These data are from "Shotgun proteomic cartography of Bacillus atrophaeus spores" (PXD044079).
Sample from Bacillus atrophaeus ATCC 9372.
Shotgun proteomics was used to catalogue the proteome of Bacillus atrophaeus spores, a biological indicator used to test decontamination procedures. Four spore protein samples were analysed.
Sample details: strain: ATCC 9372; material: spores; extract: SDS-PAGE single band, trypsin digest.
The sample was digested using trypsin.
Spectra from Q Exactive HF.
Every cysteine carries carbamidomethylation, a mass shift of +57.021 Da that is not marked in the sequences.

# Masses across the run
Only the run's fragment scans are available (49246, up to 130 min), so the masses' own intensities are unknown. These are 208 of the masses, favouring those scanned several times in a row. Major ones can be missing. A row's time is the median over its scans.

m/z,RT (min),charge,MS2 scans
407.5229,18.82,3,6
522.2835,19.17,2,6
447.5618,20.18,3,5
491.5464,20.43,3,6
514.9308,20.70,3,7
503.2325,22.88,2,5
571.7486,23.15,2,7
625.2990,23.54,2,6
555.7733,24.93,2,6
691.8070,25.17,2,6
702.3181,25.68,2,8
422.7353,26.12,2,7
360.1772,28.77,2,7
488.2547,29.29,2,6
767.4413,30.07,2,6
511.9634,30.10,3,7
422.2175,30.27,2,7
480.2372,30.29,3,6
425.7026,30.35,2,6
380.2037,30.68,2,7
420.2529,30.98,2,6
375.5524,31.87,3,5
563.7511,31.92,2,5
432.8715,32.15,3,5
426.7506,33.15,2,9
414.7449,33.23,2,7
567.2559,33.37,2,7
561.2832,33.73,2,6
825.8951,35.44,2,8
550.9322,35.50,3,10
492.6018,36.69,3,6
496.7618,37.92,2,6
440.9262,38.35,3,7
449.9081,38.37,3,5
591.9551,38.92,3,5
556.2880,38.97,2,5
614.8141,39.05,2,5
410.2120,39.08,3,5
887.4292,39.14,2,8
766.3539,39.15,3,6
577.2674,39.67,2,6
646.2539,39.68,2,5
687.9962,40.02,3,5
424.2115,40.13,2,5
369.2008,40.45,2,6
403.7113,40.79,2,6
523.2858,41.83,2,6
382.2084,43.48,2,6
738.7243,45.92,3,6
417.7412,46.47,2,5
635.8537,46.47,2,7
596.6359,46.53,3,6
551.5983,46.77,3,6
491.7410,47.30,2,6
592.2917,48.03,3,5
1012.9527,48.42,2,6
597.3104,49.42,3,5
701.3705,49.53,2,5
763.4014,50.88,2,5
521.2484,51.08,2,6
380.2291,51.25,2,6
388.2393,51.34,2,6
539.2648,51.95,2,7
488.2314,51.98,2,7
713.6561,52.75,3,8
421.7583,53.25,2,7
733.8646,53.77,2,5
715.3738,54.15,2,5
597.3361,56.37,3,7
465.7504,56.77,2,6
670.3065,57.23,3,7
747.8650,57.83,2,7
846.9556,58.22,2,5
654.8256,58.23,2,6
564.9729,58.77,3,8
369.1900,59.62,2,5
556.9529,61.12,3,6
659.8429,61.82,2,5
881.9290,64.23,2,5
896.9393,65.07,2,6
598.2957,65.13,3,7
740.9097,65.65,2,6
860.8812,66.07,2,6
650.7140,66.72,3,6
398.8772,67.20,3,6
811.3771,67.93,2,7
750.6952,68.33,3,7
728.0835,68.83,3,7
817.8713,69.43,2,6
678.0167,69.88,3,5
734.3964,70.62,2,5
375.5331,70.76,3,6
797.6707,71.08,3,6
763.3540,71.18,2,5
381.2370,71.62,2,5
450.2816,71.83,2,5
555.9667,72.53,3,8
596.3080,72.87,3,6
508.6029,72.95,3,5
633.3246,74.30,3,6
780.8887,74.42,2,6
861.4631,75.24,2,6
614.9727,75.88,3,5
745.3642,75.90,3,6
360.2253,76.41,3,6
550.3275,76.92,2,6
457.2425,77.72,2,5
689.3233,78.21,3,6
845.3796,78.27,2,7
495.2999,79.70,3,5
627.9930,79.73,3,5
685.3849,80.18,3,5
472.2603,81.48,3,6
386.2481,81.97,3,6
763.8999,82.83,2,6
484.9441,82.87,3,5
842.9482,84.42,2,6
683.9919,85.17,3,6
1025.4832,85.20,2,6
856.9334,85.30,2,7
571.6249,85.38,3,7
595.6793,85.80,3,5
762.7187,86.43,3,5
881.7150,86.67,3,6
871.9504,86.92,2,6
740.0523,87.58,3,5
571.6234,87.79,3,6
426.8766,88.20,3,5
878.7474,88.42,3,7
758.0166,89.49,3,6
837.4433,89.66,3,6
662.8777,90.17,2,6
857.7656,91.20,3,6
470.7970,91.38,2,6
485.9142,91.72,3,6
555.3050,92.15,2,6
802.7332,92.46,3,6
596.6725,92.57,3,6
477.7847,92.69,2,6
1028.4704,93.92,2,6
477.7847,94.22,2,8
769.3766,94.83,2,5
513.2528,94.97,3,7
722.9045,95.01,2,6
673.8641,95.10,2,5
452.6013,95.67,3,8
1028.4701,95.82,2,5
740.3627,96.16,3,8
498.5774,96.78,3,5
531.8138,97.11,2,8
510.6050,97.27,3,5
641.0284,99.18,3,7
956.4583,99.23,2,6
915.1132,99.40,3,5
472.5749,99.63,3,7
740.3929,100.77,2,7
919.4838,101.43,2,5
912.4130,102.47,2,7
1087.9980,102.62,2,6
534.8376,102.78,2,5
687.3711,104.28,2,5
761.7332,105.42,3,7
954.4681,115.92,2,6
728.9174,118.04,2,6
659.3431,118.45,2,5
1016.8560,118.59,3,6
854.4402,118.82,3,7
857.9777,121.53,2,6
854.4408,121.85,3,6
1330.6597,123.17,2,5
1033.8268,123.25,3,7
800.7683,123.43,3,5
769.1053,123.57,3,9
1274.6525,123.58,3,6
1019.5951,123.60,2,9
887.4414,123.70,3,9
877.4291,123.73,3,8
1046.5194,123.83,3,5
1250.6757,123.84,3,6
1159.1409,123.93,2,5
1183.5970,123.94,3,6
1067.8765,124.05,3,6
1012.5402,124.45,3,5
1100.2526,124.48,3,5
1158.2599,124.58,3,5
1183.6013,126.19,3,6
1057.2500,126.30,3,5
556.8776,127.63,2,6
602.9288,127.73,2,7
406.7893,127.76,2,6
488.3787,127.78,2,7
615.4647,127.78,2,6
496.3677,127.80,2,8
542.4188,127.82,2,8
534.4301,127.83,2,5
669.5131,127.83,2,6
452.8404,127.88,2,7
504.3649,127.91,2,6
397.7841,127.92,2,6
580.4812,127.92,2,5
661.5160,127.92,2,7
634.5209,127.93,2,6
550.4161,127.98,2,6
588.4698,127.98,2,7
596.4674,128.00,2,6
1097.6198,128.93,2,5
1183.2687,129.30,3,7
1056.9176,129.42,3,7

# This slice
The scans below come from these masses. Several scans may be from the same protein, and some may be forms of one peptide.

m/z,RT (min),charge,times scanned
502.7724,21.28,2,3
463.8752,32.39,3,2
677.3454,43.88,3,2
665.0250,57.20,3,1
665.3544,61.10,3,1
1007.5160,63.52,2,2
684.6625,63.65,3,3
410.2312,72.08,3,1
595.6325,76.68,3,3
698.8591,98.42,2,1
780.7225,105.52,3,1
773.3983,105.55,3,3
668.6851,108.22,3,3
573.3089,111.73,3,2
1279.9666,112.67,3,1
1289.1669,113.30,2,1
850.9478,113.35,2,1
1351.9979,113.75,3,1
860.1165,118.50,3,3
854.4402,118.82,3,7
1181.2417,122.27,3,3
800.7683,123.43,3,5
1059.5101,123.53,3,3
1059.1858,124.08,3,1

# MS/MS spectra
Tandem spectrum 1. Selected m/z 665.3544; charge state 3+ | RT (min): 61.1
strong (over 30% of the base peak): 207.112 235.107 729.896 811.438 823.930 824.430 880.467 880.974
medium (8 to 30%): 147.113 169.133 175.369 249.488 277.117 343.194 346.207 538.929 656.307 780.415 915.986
Match: YAISTPVEKQ[+0.9840]SAASTIAQK - 70%; else YAISTPVEKQSAASTIAQ[+0.9840]K - 5%; else anything else - 25%
Peaks accounted for, assuming the first: y1 147.113 | a2 207.112 | b2 235.107 | y3 346.207 | y14++ 729.896 | y15++ 780.415 | y16++ 823.930 | y16++ iso1 824.430 | y17++ 880.467 | y17++ iso1 880.974 | y18++ 915.986

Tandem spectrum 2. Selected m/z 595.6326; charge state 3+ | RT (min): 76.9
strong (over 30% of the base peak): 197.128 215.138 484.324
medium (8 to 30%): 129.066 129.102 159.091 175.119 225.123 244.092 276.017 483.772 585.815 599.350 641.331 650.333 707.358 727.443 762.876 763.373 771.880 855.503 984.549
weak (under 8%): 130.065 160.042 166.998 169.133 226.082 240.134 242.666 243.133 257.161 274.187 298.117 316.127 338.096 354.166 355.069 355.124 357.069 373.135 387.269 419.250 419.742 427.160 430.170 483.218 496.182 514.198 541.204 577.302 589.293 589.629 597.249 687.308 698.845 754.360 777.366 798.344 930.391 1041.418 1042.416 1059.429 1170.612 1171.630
Match: EIENEWEQKDPLVR - 99%
Peaks accounted for: immonium W 159.091 | y1 175.119 | a2 215.138 | b2-H2O 225.123 | internal EN-H2O 226.082 | y4++ 242.666 | b2 243.133 | internal EN 244.092 | y2-NH3 257.161 | y2 274.187 | internal EW-H2O 298.117 | internal EW 316.127 | b3-H2O 354.166 | internal ENE-H2O 355.124 | internal ENE 373.135 | y3 387.269 | y7-H2O++ 419.250 | y7-NH3++ 419.742 | internal NEW 430.170 | y8-H2O++ 483.772 | y4 484.324 | y9-NH3++ 577.302 | y9++ 585.815 | precursor-H2O+++ 589.629 | b5-H2O 597.249 | y5 599.350 | y10-H2O++ 641.331 | y10++ 650.333 | y11-NH3++ 698.845 | y11++ 707.358 | y6 727.443 | y12-H2O++ 762.876 | y12-NH3++ 763.373 | y12++ 771.880 | y7 855.503 | b7 930.391 | y8 984.549 | b8-NH3 1041.418 | b8-NH3 iso1 1042.416 | y9 1170.612

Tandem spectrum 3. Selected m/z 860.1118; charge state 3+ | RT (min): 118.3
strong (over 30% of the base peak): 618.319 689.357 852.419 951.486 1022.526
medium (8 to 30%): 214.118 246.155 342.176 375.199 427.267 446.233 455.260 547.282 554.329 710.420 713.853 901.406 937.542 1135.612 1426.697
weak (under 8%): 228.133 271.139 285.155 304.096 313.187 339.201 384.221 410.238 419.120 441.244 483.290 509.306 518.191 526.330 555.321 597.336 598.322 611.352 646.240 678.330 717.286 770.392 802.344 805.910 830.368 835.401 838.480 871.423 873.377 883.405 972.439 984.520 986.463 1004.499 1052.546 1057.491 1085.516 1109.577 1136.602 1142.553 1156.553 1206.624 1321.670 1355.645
Match: AAAAGIVGVQVDGM[+15.9949]DALAVYAATAEAR picked at isotope +1 - 90%
Peaks accounted for: b3 214.118 | internal VQ 228.133 | y2 246.155 | internal AAAG 271.139 | b4 285.155 | internal AAGI 313.187 | b5 342.176 | y3 375.199 | internal VGVQ 384.221 | a6 427.267 | y4 446.233 | b6 455.260 | a7 526.330 | y5 547.282 | b7 554.329 | b8 611.352 | y6 618.319 | y7 689.357 | b9 710.420 | y8-NH3 835.401 | b10 838.480 | y8 852.419 | b11 937.542 | y9 951.486 | y10 1022.526 | y11 1135.612 | y13 1321.670

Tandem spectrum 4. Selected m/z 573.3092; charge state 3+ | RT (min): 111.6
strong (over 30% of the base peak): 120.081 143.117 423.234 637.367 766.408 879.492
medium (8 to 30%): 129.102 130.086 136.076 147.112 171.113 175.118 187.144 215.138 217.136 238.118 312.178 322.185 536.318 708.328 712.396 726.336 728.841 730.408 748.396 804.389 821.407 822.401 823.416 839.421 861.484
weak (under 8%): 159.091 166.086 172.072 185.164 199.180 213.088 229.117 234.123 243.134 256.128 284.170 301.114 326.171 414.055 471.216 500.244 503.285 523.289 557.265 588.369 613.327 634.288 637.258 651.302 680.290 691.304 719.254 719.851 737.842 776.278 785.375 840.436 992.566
Match: AVNGEGPTLIETLTFR - 99%
Peaks accounted for: immonium F 120.081 | a2 143.117 | b2 171.113 | internal NG 172.072 | y1 175.118 | internal TL-CO 187.144 | internal TL 215.138 | internal GPT-H2O 238.118 | internal IE 243.134 | internal GPT 256.128 | internal NGE 301.114 | y2 322.185 | y3 423.234 | b5 471.216 | y4 536.318 | y5 637.367 | b8-H2O 708.328 | b8 726.336 | y6-H2O 748.396 | y6 766.408 | b9-H2O 821.407 | b9-NH3 822.401 | b9 839.421 | y7-H2O 861.484 | y7 879.492 | y8 992.566

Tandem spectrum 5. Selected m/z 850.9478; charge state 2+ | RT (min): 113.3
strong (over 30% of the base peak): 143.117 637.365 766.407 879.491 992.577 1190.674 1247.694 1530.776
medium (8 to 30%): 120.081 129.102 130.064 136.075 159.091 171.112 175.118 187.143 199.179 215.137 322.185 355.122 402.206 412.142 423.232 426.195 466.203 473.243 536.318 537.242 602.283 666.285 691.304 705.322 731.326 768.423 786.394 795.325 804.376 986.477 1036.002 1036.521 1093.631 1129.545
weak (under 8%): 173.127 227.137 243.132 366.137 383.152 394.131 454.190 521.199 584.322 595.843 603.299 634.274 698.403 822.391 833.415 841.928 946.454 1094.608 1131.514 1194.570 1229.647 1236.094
Against scan 4, the neutral mass is about 17.02 Da lighter. Recurring here: that scan's y1, y2, y3, y4, y5, y6, y7 and y8. Shifted by that mass: scan 4's b5 to 454.190, b9 to 822.391.
Match: AVN[-17.0265]GEGPTLIETLTFR - 70%; else anything else - 30%
Peaks accounted for: immonium F 120.081 | a2 143.117 | b2 171.112 | y1 175.118 | internal TL-CO 187.143 | internal TL 215.137 | internal IE 243.132 | y2 322.185 | internal VN[-17.0265]GE 383.152 | y3 423.232 | a5 426.195 | b5 454.190 | y4 536.318 | y10++ 595.843 | y5 637.365 | b8-H2O 691.304 | y6 766.407 | b9-H2O 804.376 | b9 822.391 | precursor-H2O++ 841.928 | y7 879.491 | y8 992.577 | y9 1093.631 | y10 1190.674 | y11 1247.694 | y14 1530.776

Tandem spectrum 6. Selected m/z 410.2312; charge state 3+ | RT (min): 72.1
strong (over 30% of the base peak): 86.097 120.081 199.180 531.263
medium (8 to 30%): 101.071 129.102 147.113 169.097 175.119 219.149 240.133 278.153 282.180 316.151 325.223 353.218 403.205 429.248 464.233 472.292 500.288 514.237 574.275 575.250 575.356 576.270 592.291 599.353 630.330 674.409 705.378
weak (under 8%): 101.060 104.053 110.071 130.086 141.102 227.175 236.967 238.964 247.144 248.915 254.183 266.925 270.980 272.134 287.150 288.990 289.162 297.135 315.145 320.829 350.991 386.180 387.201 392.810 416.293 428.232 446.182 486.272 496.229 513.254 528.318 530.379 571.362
Match: APAIFVVQNNR - 99%
Peaks accounted for: immonium L/I 86.097 | immonium Q 101.071 | immonium F 120.081 | a2 141.102 | b2 169.097 | y1 175.119 | internal FV-CO 219.149 | b3 240.133 | internal FV 247.144 | y2-NH3 272.134 | internal PAI 282.180 | y2 289.162 | a4 325.223 | b4 353.218 | y3-NH3 386.180 | y3 403.205 | internal PAIF 429.248 | a5 472.292 | b5 500.288 | y4-H2O 513.254 | y4-NH3 514.237 | internal PAIFV 528.318 | y4 531.263 | a6 571.362 | b6 599.353 | y5 630.330

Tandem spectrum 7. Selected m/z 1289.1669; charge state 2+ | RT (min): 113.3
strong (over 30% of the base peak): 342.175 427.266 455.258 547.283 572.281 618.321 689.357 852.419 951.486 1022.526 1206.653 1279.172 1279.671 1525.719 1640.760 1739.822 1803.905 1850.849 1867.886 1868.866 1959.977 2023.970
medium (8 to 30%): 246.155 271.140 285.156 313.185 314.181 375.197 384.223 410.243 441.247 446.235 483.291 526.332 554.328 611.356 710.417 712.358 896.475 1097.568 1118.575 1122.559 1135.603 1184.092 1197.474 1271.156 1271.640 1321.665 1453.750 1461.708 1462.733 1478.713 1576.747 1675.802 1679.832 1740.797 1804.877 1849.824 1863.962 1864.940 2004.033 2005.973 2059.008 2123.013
Match: AAAAGIVGVQVDGM[+15.9949]DALAVYAATAEAR - 90%
Peaks accounted for: y2 246.155 | internal AAAG 271.140 | b4 285.156 | internal AAGI 313.185 | a5 314.181 | b5 342.175 | y3 375.197 | internal VGVQ 384.223 | a6 427.266 | y4 446.235 | b6 455.258 | a7 526.332 | y5 547.283 | b7 554.328 | b8 611.356 | y6 618.321 | y7 689.357 | b9 710.417 | y8 852.419 | y9 951.486 | y10 1022.526 | y22++ 1118.575 | y11 1135.603 | y12 1206.653 | y13 1321.665 | y15 1525.719 | y16-CH4SO 1576.747 | y16 1640.760 | y17 1739.822 | y18-NH3 1850.849 | y18 1867.886 | b21 1959.977 | y20-H2O 2005.973 | y20 2023.970 | y21 2123.013

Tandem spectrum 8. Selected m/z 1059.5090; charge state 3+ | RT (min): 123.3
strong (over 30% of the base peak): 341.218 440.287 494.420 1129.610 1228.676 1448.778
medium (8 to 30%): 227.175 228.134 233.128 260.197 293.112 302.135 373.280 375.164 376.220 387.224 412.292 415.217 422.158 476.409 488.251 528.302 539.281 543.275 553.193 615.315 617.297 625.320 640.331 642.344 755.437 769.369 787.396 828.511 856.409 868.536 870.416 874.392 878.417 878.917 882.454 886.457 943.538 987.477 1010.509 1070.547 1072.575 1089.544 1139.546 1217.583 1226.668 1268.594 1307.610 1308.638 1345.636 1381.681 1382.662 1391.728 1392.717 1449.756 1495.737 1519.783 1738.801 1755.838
Match: VSDLINIMYEELPYNLEEQLETYTQK picked at isotope +1 - 65%; else VSDLINIMYEELPYN[+0.9840]LEEQLETYTQK - 5%; else anything else - 30%
Peaks accounted for, assuming the first: b3 302.135 | internal LIN 341.218 | internal PYN 375.164 | y3 376.220 | a4 387.224 | b4 415.217 | internal YEE 422.158 | internal LPYN 488.251 | b5 528.302 | y4 539.281 | internal MYEE 553.193 | b6-NH3 625.320 | y5 640.331 | b6 642.344 | b7 755.437 | y6 769.369 | y14++ 878.417 | y14++ iso1 878.917 | y7 882.454 | b8 886.457 | y8 1010.509 | y9 1139.546 | y10 1268.594 | b11 1307.610 | y11 1381.681 | y12 1495.737 | y14-NH3 1738.801 | y14 1755.838

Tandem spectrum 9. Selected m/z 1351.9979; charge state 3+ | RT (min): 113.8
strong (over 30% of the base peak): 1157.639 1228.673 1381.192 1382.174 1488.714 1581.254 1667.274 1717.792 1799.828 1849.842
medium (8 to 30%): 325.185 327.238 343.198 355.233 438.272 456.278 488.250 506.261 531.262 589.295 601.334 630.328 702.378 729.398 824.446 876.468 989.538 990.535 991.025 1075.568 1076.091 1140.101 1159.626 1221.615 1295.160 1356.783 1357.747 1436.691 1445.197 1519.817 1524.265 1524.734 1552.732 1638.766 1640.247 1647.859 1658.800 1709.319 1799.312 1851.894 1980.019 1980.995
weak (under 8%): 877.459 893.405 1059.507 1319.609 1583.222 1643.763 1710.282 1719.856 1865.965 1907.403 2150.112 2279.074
Match: AVAITYTGDGGASQGDFYEGINFAGAYKAPAIFVVQNNR picked at isotope +1 - 99%
Peaks accounted for: a4 327.238 | b4 355.233 | b5-H2O 438.272 | b5 456.278 | y4 531.262 | b6-H2O 601.334 | y5 630.328 | b7-H2O 702.378 | y6 729.398 | y15++ 824.446 | y7 876.468 | y8 989.538 | y18++ 990.535 | b12-H2O 1059.507 | y20++ 1075.568 | y21++ 1140.101 | y10 1157.639 | y22++ 1221.615 | y11 1228.673 | y23++ 1295.160 | y12 1356.783 | y25++ 1381.192 | y26-NH3++ 1436.691 | y26++ 1445.197 | y27++ 1488.714 | y13 1519.817 | y28++ 1524.265 | y29++ 1552.732 | y30++ 1581.254 | y31++ 1638.766 | y15 1647.859 | y32-NH3++ 1658.800 | y32++ 1667.274 | y33-NH3++ 1709.319 | y33++ 1717.792 | y34++ 1799.312 | y34++ iso1 1799.828 | y35++ 1849.842 | y17 1865.965 | y18 1980.019 | y20 2150.112

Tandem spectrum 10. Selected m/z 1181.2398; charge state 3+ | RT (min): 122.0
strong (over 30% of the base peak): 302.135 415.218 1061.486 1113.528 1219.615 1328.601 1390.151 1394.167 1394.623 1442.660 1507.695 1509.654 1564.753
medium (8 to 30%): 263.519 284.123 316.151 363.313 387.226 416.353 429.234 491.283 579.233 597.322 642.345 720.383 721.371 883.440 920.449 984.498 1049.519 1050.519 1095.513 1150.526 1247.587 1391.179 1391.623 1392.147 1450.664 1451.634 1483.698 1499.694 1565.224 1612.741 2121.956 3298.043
Match: VSDLINIMYEELPYNLEEQLETYTQKESK and a sodium ion in place of a proton (+21.982 Da), position not fixed by the fragments - 90%
Peaks accounted for: b3-H2O 284.123 | b3 302.135 | b4 415.218 | internal SDLI 429.234 | y4 491.283 | b6 642.345 | y6 720.383 | y7 883.440 | y15++ 920.449 | y8 984.498 | b9 1049.519 | y17++ 1050.519 | y9-H2O 1095.513 | y9 1113.528 | y21++ 1328.601 | b12 1442.660 | y23++ 1450.664 | y12 1483.698 | y24++ 1507.695 | y13 1612.741

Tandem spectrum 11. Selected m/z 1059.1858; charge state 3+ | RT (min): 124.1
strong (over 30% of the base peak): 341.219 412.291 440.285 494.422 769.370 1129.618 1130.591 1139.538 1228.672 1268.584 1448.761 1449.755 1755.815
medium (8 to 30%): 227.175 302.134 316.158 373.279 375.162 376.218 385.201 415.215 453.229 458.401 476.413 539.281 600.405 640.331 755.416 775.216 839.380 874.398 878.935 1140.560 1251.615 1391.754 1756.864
Match: VSDLINIMYEELPYNLEEQLETYTQK - 90%
Peaks accounted for: b3 302.134 | internal LIN 341.219 | internal PYN 375.162 | y3 376.218 | b4 415.215 | y4 539.281 | y5 640.331 | b7 755.416 | y6 769.370 | y9 1139.538 | y10 1268.584 | y14 1755.815

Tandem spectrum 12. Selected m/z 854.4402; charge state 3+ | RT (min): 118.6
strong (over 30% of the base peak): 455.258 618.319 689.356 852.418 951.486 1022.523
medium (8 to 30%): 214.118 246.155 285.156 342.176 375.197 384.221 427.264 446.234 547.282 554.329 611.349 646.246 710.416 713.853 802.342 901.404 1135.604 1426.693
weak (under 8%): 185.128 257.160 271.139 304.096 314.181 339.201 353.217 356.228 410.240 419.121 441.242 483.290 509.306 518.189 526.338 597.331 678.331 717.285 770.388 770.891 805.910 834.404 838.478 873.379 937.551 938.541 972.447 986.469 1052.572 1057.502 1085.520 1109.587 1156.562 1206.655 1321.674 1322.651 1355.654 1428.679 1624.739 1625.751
Compared with scan 7, the neutral mass is about 16.02 Da lighter. The peaks in common include scan 7's y5, y6, y7, y8, y9, y10, y11 and y13.
Match: AAAAGIVGVQVDGMDALAVYAATAEAR - 99%
Peaks accounted for: internal AL 185.128 | b3 214.118 | y2 246.155 | a4 257.160 | internal AAAG 271.139 | b4 285.156 | internal DGM 304.096 | a5 314.181 | b5 342.176 | y3 375.197 | internal VGVQ 384.221 | internal DGMD 419.121 | a6 427.264 | y4 446.234 | b6 455.258 | y5 547.282 | b7 554.329 | b8 611.349 | y6 618.319 | y7 689.356 | b9 710.416 | y8-H2O 834.404 | b10 838.478 | y8 852.418 | b11 937.551 | y9 951.486 | y10 1022.523 | b12 1052.572 | b13 1109.587 | y11 1135.604 | y13 1321.674 | b15 1355.654 | b16 1426.693

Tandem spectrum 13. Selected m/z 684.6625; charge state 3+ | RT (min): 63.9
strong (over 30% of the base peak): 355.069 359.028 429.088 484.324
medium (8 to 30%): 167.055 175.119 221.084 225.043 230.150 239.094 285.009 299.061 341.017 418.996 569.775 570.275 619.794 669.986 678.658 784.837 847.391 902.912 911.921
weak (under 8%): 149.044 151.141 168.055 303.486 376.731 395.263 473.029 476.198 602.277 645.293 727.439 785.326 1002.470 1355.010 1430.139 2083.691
Match: TKEIENEWEQKDPLVR plus a calcium ion in place of two protons (+37.947 Da), site not determined - 40%; else anything else - 60%
Peaks accounted for: y1 175.119 | b2 230.150 | y4 484.324 | precursor-H2O+++ 678.658 | y6 727.439 | b12++ 784.837 | y13++ 847.391 | y14-H2O++ 902.912 | y14++ 911.921

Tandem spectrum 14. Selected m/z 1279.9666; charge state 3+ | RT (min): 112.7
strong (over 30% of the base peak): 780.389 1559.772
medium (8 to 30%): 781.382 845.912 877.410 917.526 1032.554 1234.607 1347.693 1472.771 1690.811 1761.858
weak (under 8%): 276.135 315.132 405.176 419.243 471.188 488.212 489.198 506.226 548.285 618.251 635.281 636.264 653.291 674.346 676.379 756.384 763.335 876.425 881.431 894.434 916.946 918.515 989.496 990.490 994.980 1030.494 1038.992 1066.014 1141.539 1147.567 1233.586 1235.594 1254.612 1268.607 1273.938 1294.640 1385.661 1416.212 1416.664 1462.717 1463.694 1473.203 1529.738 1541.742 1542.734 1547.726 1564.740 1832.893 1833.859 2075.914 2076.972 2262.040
Match: QFETFQILNEKGEVVNEAAMPDLSDDQLKELMR - 99%
Peaks accounted for: b2 276.135 | internal NEA 315.132 | b3 405.176 | y3 419.243 | b4-H2O 488.212 | b4-NH3 489.198 | b4 506.226 | y4 548.285 | b5-H2O 635.281 | b5-NH3 636.264 | b5 653.291 | y11++ 674.346 | y5 676.379 | b6-H2O 763.335 | y13++ 780.389 | y14++ 845.912 | b7-H2O 876.425 | b7-NH3 877.410 | y15++ 881.431 | b7 894.434 | y16++ 916.946 | y7 917.526 | b8-NH3 990.490 | b17-NH3++ 994.980 | b18-NH3++ 1030.494 | y8 1032.554 | b19-NH3++ 1066.014 | y9 1147.567 | b10-NH3 1233.586 | y10 1234.607 | y23++ 1294.640 | y11 1347.693 | y12 1462.717 | y13-NH3 1542.734 | b13-NH3 1547.726 | y13 1559.772 | y14 1690.811 | y15 1761.858 | y16 1832.893

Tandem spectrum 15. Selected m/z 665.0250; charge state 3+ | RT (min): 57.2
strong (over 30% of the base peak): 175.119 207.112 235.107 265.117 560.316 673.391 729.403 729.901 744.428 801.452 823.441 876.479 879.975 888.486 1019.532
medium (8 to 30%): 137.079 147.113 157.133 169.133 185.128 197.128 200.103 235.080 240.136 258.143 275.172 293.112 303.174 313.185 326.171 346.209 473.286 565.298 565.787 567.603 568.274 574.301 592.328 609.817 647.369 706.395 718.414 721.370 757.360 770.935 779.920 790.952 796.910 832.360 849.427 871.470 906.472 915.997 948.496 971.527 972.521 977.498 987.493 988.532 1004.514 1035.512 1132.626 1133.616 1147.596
Match: YAISTPVEKQSAASTIAQK - 99%
Peaks accounted for: y1 147.113 | a2 207.112 | b2 235.107 | y2-NH3 258.143 | y2 275.172 | internal IAQ 313.185 | internal PVE 326.171 | y3 346.209 | y6 647.369 | y7 718.414 | y14++ 729.403 | y14++ iso1 729.901 | y15++ 779.920 | y16++ 823.441 | y17-NH3++ 871.470 | y9 876.479 | y17++ 879.975 | b9-H2O 971.527 | y10-NH3 987.493 | y11 1132.626

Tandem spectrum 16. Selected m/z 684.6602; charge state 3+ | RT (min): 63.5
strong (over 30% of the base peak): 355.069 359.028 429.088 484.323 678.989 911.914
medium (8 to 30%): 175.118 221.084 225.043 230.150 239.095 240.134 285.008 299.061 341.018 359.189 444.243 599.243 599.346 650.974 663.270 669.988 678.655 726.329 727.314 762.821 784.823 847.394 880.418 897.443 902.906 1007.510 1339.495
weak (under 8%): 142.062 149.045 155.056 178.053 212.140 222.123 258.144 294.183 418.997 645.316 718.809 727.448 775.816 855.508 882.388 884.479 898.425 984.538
Relative to scan 2, the neutral mass is about 267.08 Da heavier. The peaks in common include that scan's y1, y4, y5, y6, y7 and y8.
Match: TKEIENEWEQKDPLVR and a calcium ion in place of two protons (+37.947 Da), position not fixed by the fragments - 90%
Peaks accounted for: y1 175.118 | b2-H2O 212.140 | b2 230.150 | internal KE-H2O 240.134 | internal KE 258.144 | b3 359.189 | y4 484.323 | b9++ 599.243 | y5 599.346 | y15+++ 650.974 | b10++ 663.270 | precursor-H2O+++ 678.655 | precursor-NH3+++ 678.989 | b11-NH3++ 718.809 | y11++ 726.329 | b11++ 727.314 | y6 727.448 | b12-H2O++ 775.816 | b12++ 784.823 | y13++ 847.394 | y7 855.508 | y14-H2O++ 902.906 | y14++ 911.914 | y8 984.538

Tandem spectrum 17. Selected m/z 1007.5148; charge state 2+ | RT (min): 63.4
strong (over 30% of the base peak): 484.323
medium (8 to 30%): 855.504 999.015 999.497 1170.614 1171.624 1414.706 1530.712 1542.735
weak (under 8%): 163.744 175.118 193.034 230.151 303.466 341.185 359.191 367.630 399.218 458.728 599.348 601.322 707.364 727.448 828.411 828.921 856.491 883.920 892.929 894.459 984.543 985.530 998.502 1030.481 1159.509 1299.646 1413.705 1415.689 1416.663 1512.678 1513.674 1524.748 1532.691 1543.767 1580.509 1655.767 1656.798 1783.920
Relative to scan 16, the neutral mass is about 37.94 Da lighter. Recurring here: that scan's b2, b3, y1, y4, y5, y6, y7 and y8. Shifted by that mass, divided by the ion's charge: that scan's y11++ to 707.364, y13++ to 828.411, y14++ to 892.929.
Match: TKEIENEWEQKDPLVR - 99%
Peaks accounted for: y1 175.118 | b2 230.151 | b3-H2O 341.185 | b3 359.191 | y4 484.323 | y5 599.348 | b5 601.322 | y11++ 707.364 | y6 727.448 | y13++ 828.411 | y7 855.504 | y14++ 892.929 | y8 984.543 | precursor-H2O++ 998.502 | precursor-NH3++ 999.015 | b8 1030.481 | b9 1159.509 | y9 1170.614 | y9 iso1 1171.624 | y10 1299.646 | y11 1413.705 | b11 1415.689 | b12-H2O 1512.678 | b12-NH3 1513.674 | y12-H2O 1524.748 | b12 1530.712 | y12 1542.735

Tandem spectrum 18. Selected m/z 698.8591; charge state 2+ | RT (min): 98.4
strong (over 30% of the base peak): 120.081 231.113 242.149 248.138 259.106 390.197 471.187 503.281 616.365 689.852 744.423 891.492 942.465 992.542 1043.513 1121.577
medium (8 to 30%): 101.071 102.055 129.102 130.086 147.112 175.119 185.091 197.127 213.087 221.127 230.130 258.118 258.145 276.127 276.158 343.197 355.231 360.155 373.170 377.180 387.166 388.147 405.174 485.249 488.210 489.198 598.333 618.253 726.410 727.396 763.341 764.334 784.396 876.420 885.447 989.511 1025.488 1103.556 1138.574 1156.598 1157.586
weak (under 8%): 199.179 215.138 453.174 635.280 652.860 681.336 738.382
Match: QFETFQILNEK - 99%
Peaks accounted for: a1 101.071 | immonium E 102.055 | immonium F 120.081 | y1-H2O 129.102 | y1-NH3 130.086 | y1 147.112 | a2 248.138 | y2-H2O 258.145 | b2-NH3 259.106 | y2 276.158 | y3-NH3 373.170 | a3 377.180 | b3-H2O 387.166 | b3-NH3 388.147 | y3 390.197 | b3 405.174 | b4-H2O 488.210 | b4-NH3 489.198 | y4 503.281 | y5 616.365 | b5-H2O 635.280 | precursor-H2O++ 689.852 | y6-H2O 726.410 | y6-NH3 727.396 | y6 744.423 | b6-H2O 763.341 | b7-H2O 876.420 | y7 891.492 | b8-H2O 989.511 | y8 992.542 | b9-H2O 1103.556
Looks chimeric with: GAILTGTGEIYFR (2+, m/z 699.38): y1 175.119 | b3 242.149 | b4 355.231 | y3 485.249 | y4 598.333 | y6 784.396 | y7 885.447 | y8 942.465 | y9 1043.513 | y10 1156.598

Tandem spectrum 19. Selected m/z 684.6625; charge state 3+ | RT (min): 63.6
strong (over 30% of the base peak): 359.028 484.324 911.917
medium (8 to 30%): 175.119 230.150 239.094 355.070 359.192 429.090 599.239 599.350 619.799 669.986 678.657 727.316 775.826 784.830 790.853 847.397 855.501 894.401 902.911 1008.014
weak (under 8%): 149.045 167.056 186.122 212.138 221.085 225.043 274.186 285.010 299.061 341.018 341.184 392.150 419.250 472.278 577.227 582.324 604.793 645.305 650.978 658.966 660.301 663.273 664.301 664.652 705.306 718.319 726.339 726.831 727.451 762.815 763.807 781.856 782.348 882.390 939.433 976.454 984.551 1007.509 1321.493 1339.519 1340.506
Same precursor as scan 16 and at about the same time. A modification may sit on another residue here, which would move the fragments between the two sites. Recurring here: scan 16's y4, y5, y6, y7, y11++, y13++, y14++ and y15+++.
Match: TKEIENEWEQKDPLVR with a calcium ion in place of two protons (+37.947 Da); the site is not settled - 90%
Peaks accounted for: y1 175.119 | b2-H2O 212.138 | b2 230.150 | y2 274.186 | b3-H2O 341.184 | b3 359.192 | y7-H2O++ 419.250 | b4 472.278 | y4 484.324 | y5-NH3 582.324 | b9++ 599.239 | y5 599.350 | y9++ 604.793 | y15+++ 650.978 | y10-H2O++ 660.301 | b10++ 663.273 | precursor-H2O+++ 678.657 | y11++ 726.339 | b11++ 727.316 | y6 727.451 | b12-H2O++ 775.826 | y12-H2O++ 781.856 | y12-NH3++ 782.348 | b12++ 784.830 | y12++ 790.853 | y13++ 847.397 | y7 855.501 | y14-H2O++ 902.911 | y14++ 911.917 | b15++ 939.433

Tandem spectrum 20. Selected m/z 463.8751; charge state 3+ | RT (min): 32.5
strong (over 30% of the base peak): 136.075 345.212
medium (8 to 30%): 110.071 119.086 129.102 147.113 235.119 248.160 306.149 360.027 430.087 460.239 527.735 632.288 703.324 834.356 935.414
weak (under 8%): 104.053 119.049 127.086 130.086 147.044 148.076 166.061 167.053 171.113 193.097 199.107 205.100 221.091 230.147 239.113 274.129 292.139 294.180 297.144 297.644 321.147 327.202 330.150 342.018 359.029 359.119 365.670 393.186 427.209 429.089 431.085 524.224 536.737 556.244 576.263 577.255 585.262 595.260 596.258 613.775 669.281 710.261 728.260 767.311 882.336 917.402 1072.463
Match: YGPHTMAGDDPTK - 99%
Peaks accounted for: immonium M 104.053 | immonium H 110.071 | y1-H2O 129.102 | y1-NH3 130.086 | immonium Y 136.075 | y1 147.113 | internal PT-CO 171.113 | a2 193.097 | internal PT 199.107 | b2 221.091 | y2-H2O 230.147 | internal PH 235.119 | internal HT 239.113 | y2 248.160 | internal GPH 292.139 | y3-H2O 327.202 | y3 345.212 | internal AGDD 359.119 | internal GPHT 393.186 | y4 460.239 | y10-H2O++ 527.735 | y10++ 536.737 | b5 556.244 | y11-H2O++ 576.263 | y11++ 585.262 | internal PHTMAG 595.260 | y12++ 613.775 | y6 632.288 | b6-H2O 669.281 | y7 703.324 | y8 834.356 | y9-H2O 917.402 | y9 935.414 | y10 1072.463

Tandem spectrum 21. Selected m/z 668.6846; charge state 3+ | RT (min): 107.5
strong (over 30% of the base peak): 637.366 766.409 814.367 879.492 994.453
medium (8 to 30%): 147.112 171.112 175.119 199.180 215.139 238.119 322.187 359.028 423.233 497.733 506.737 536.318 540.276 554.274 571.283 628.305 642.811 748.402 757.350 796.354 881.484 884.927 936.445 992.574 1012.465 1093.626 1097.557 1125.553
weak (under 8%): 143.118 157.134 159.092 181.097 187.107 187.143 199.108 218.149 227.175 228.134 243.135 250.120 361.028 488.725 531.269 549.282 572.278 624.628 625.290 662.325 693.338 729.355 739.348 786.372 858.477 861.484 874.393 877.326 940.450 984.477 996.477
Relative to scan 4, the neutral mass is about 286.13 Da heavier. The peaks in common include scan 4's y1, y2, y3, y4, y5, y6, y7 and y8. Moved by the same mass: that scan's b5 to 757.350 (b7 here), b8 to 1012.465 (b10 here), b9 to 1125.553 (b11 here).
Match: ERAVN[+0.9840]GEGPTLIETLTFR - 95%
Peaks accounted for: internal AV-CO 143.118 | internal AV 171.112 | y1 175.119 | internal PT-H2O 181.097 | internal TL-CO 187.143 | internal PT 199.108 | internal LI-CO 199.180 | internal TL 215.139 | internal LI 227.175 | internal IE 243.135 | y2 322.187 | y3 423.233 | b10-H2O++ 497.733 | b10++ 506.737 | y4 536.318 | b11-H2O++ 554.274 | b5 571.283 | b6 628.305 | y5 637.366 | a7 729.355 | y6-H2O 748.402 | b7 757.350 | y6 766.409 | a8 786.372 | b8-H2O 796.354 | b8 814.367 | y7-H2O 861.484 | y7 879.492 | a10 984.477 | y8 992.574 | b10-H2O 994.453 | b10 1012.465 | y9 1093.626 | a11 1097.557 | b11 1125.553

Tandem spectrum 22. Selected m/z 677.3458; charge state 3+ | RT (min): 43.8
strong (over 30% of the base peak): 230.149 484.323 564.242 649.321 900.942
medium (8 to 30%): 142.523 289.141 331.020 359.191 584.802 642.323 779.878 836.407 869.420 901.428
Match: TKEIENEW[+15.9949]EQKDPLVR - 35%; else anything else - 65%
Peaks accounted for: b2 230.149 | b3 359.191 | y4 484.323 | y9-H2O++ 584.802 | y10-H2O++ 649.321 | y12++ 779.878 | y13++ 836.407 | y14++ 900.942

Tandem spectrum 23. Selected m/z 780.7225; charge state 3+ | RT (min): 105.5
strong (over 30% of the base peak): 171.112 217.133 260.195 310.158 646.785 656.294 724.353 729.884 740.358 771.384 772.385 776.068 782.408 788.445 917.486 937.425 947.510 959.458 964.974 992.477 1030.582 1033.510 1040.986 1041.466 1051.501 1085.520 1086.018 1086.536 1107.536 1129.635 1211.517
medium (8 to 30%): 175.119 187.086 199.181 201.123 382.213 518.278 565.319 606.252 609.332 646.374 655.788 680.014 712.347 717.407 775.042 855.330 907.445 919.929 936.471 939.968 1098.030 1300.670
Match: GLWSEEEETKVIEAAKEEIK + a sodium ion in place of a proton (+21.982 Da) (site open) - 90%
Peaks accounted for: b2 171.112 | y2 260.195 | y4 518.278 | y10++ 565.319 | b10++ 606.252 | y5 646.374 | b11-H2O++ 646.785 | b11++ 655.788 | b12++ 712.347 | y6 717.407 | precursor-NH3+++ 775.042 | y7 788.445 | y8 917.486 | y16-H2O++ 939.968 | y17++ 992.477 | y9 1030.582 | b18++ 1040.986 | y18++ 1085.520 | y18++ iso1 1086.018 | y10 1129.635 | b10 1211.517

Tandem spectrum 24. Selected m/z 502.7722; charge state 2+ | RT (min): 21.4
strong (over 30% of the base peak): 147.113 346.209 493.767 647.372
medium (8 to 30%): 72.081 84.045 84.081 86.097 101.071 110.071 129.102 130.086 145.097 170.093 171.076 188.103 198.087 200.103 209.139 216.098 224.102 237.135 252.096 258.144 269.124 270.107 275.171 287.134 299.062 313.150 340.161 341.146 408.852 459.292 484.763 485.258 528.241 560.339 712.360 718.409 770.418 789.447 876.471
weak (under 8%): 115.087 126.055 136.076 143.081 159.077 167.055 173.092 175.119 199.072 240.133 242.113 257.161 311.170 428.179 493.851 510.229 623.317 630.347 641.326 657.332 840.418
Compared with scan 15, this peptide measures about 988.52 Da lighter. Shared peaks include that scan's y1, y2, y3, y6, y7 and y9.
Match: QSAASTIAQK - 99%
Peaks accounted for: immonium Q-NH3 84.045 | immonium K-NH3 84.081 | immonium L/I 86.097 | a1 101.071 | internal AA-CO 115.087 | y1-H2O 129.102 | y1-NH3 130.086 | internal AA 143.081 | y1 147.113 | internal SA 159.077 | a2 188.103 | b2-H2O 198.087 | b2-NH3 199.072 | internal AQ 200.103 | b2 216.098 | y2-H2O 257.161 | y2-NH3 258.144 | b3-H2O 269.124 | b3-NH3 270.107 | y2 275.171 | b3 287.134 | b4-H2O 340.161 | b4-NH3 341.146 | y3 346.209 | b5-NH3 428.179 | y4 459.292 | precursor-H2O++ 493.767 | b6-H2O 528.241 | y5 560.339 | y6-NH3 630.347 | b7-H2O 641.326 | y6 647.372 | b8-H2O 712.360 | y7 718.409 | y8 789.447 | b9-H2O 840.418 | y9 876.471

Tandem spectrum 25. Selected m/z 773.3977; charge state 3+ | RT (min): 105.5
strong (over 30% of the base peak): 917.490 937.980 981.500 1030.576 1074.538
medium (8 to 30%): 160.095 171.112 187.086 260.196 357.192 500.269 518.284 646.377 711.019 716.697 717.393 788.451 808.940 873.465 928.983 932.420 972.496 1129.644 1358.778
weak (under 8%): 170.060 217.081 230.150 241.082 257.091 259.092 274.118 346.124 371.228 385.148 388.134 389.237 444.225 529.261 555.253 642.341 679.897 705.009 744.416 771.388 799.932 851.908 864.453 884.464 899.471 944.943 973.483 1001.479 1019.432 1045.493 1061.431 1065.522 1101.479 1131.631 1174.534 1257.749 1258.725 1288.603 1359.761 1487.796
Against scan 23, this peptide measures about 21.97 Da lighter. The peaks in common include that scan's b2, y2, y4, y5, y7, y8, y9 and y10. Moved by the same mass, divided by the ion's charge: scan 23's y17++ to 981.500, y18++ to 1074.538.
Match: GLWSEEEETKVIEAAKEEIK - 99%
Peaks accounted for: b2 171.112 | internal SE 217.081 | internal TK 230.150 | internal EE-H2O 241.082 | internal EE 259.092 | y2 260.196 | internal WS 274.118 | internal SEE 346.124 | b3 357.192 | y3-H2O 371.228 | internal EEE 388.134 | y3 389.237 | b4 444.225 | y4-H2O 500.269 | y4 518.284 | b5-H2O 555.253 | y5 646.377 | y12++ 679.897 | y18+++ 716.697 | y13++ 744.416 | y7 788.451 | y14-H2O++ 799.932 | y14++ 808.940 | y15-H2O++ 864.453 | y15++ 873.465 | y8-H2O 899.471 | y8 917.490 | y16-H2O++ 928.983 | y16++ 937.980 | y17-H2O++ 972.496 | y17++ 981.500 | y9 1030.576 | b9 1061.431 | y18-H2O++ 1065.522 | y18++ 1074.538 | y10 1129.644 | y11 1257.749 | b11 1288.603 | y12 1358.778

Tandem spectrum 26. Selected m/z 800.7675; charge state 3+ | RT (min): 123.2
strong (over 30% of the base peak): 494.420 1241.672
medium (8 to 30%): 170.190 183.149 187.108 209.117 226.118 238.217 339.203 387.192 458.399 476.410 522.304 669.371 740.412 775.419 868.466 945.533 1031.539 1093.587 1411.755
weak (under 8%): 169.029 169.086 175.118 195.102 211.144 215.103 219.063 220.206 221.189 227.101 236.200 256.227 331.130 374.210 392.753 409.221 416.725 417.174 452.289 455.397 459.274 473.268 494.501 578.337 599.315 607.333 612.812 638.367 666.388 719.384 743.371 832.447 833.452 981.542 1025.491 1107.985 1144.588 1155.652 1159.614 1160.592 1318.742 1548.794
Match: DVPQLIWHGLPLYQAFLFSR - 99%
Peaks accounted for: y1 175.118 | a2 187.108 | b2 215.103 | internal PQL 339.203 | internal PLY 374.210 | y3 409.221 | internal PQLI 452.289 | y4 522.304 | internal PQLIW 638.367 | b6 666.388 | y5 669.371 | y6 740.412 | y7 868.466 | y8 1031.539 | y18++ 1093.587 | b10 1159.614 | y10 1241.672 | y12 1411.755

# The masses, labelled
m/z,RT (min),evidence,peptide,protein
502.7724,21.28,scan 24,QSAASTIAQK,Pyruvate dehydrogenase E1 component subunit alpha (A0ABN3Z841)
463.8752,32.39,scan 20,YGPHTMAGDDPTK,Pyruvate dehydrogenase E1 component subunit alpha (A0ABN3Z841)
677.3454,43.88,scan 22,TKEIENEW[+15.9949]EQKDPLVR (only a guess),"Pyruvate dehydrogenase E1 component subunit alpha (A0ABN3Z841), if the peptide is right"
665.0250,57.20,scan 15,YAISTPVEKQSAASTIAQK,Pyruvate dehydrogenase E1 component subunit alpha (A0ABN3Z841)
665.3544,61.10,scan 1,YAISTPVEKQ[+0.9840]SAASTIAQK (uncertain),"Pyruvate dehydrogenase E1 component subunit alpha (A0ABN3Z841), if the peptide is right"
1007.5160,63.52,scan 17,TKEIENEWEQKDPLVR,Pyruvate dehydrogenase E1 component subunit alpha (A0ABN3Z841)
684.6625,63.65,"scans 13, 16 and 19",TKEIENEWEQKDPLVR with a calcium ion in place of two protons (+37.947 Da); the site is not settled,Pyruvate dehydrogenase E1 component subunit alpha (A0ABN3Z841)
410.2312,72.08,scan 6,APAIFVVQNNR,Pyruvate dehydrogenase E1 component subunit alpha (A0ABN3Z841)
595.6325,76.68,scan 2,EIENEWEQKDPLVR,Pyruvate dehydrogenase E1 component subunit alpha (A0ABN3Z841)
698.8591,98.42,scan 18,QFETFQILNEK,Pyruvate dehydrogenase E1 component subunit alpha (A0ABN3Z841)
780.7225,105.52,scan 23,"GLWSEEEETKVIEAAKEEIK and a sodium ion in place of a proton (+21.982 Da), position not fixed by the fragments",Pyruvate dehydrogenase E1 component subunit alpha (A0ABN3Z841)
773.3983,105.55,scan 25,GLWSEEEETKVIEAAKEEIK,Pyruvate dehydrogenase E1 component subunit alpha (A0ABN3Z841)
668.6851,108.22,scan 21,ERAVN[+0.9840]GEGPTLIETLTFR,Pyruvate dehydrogenase E1 component subunit alpha (A0ABN3Z841)
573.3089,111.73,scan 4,AVNGEGPTLIETLTFR,Pyruvate dehydrogenase E1 component subunit alpha (A0ABN3Z841)
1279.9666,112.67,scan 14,QFETFQILNEKGEVVNEAAMPDLSDDQLKELMR,Pyruvate dehydrogenase E1 component subunit alpha (A0ABN3Z841)
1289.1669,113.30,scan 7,AAAAGIVGVQVDGM[+15.9949]DALAVYAATAEAR,Pyruvate dehydrogenase E1 component subunit alpha (A0ABN3Z841)
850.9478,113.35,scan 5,AVN[-17.0265]GEGPTLIETLTFR (uncertain),"Pyruvate dehydrogenase E1 component subunit alpha (A0ABN3Z841), if the peptide is right"
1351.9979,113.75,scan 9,AVAITYTGDGGASQGDFYEGINFAGAYKAPAIFVVQNNR picked at isotope +1,Pyruvate dehydrogenase E1 component subunit alpha (A0ABN3Z841)
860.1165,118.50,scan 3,AAAAGIVGVQVDGM[+15.9949]DALAVYAATAEAR picked at isotope +1,Pyruvate dehydrogenase E1 component subunit alpha (A0ABN3Z841)
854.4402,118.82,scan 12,AAAAGIVGVQVDGMDALAVYAATAEAR,Pyruvate dehydrogenase E1 component subunit alpha (A0ABN3Z841)
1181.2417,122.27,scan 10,VSDLINIMYEELPYNLEEQLETYTQKESK with a sodium ion in place of a proton (+21.982 Da) (unlocalised),Pyruvate dehydrogenase E1 component subunit alpha (A0ABN3Z841)
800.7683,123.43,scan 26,DVPQLIWHGLPLYQAFLFSR,Pyruvate dehydrogenase E1 component subunit alpha (A0ABN3Z841)
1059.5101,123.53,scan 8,VSDLINIMYEELPYNLEEQLETYTQK picked at isotope +1 (uncertain),"Pyruvate dehydrogenase E1 component subunit alpha (A0ABN3Z841), if the peptide is right"
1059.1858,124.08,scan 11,VSDLINIMYEELPYNLEEQLETYTQK,Pyruvate dehydrogenase E1 component subunit alpha (A0ABN3Z841)

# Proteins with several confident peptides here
- Scans 2, 3, 4, 6, 7, 9, 10, 11, 12, 14, 15, 16, 17, 18, 19, 20, 21, 23, 24, 25 and 26: 16 peptides of Pyruvate dehydrogenase E1 component subunit alpha (BATR1942_05060, A0ABN3Z841). These scans cover residues 22-54, 107-126, 168-283, 286-301, 310-329 and 343-371 of its 371 residues. Scans 1, 5, 8, 13 and 22 may belong here too.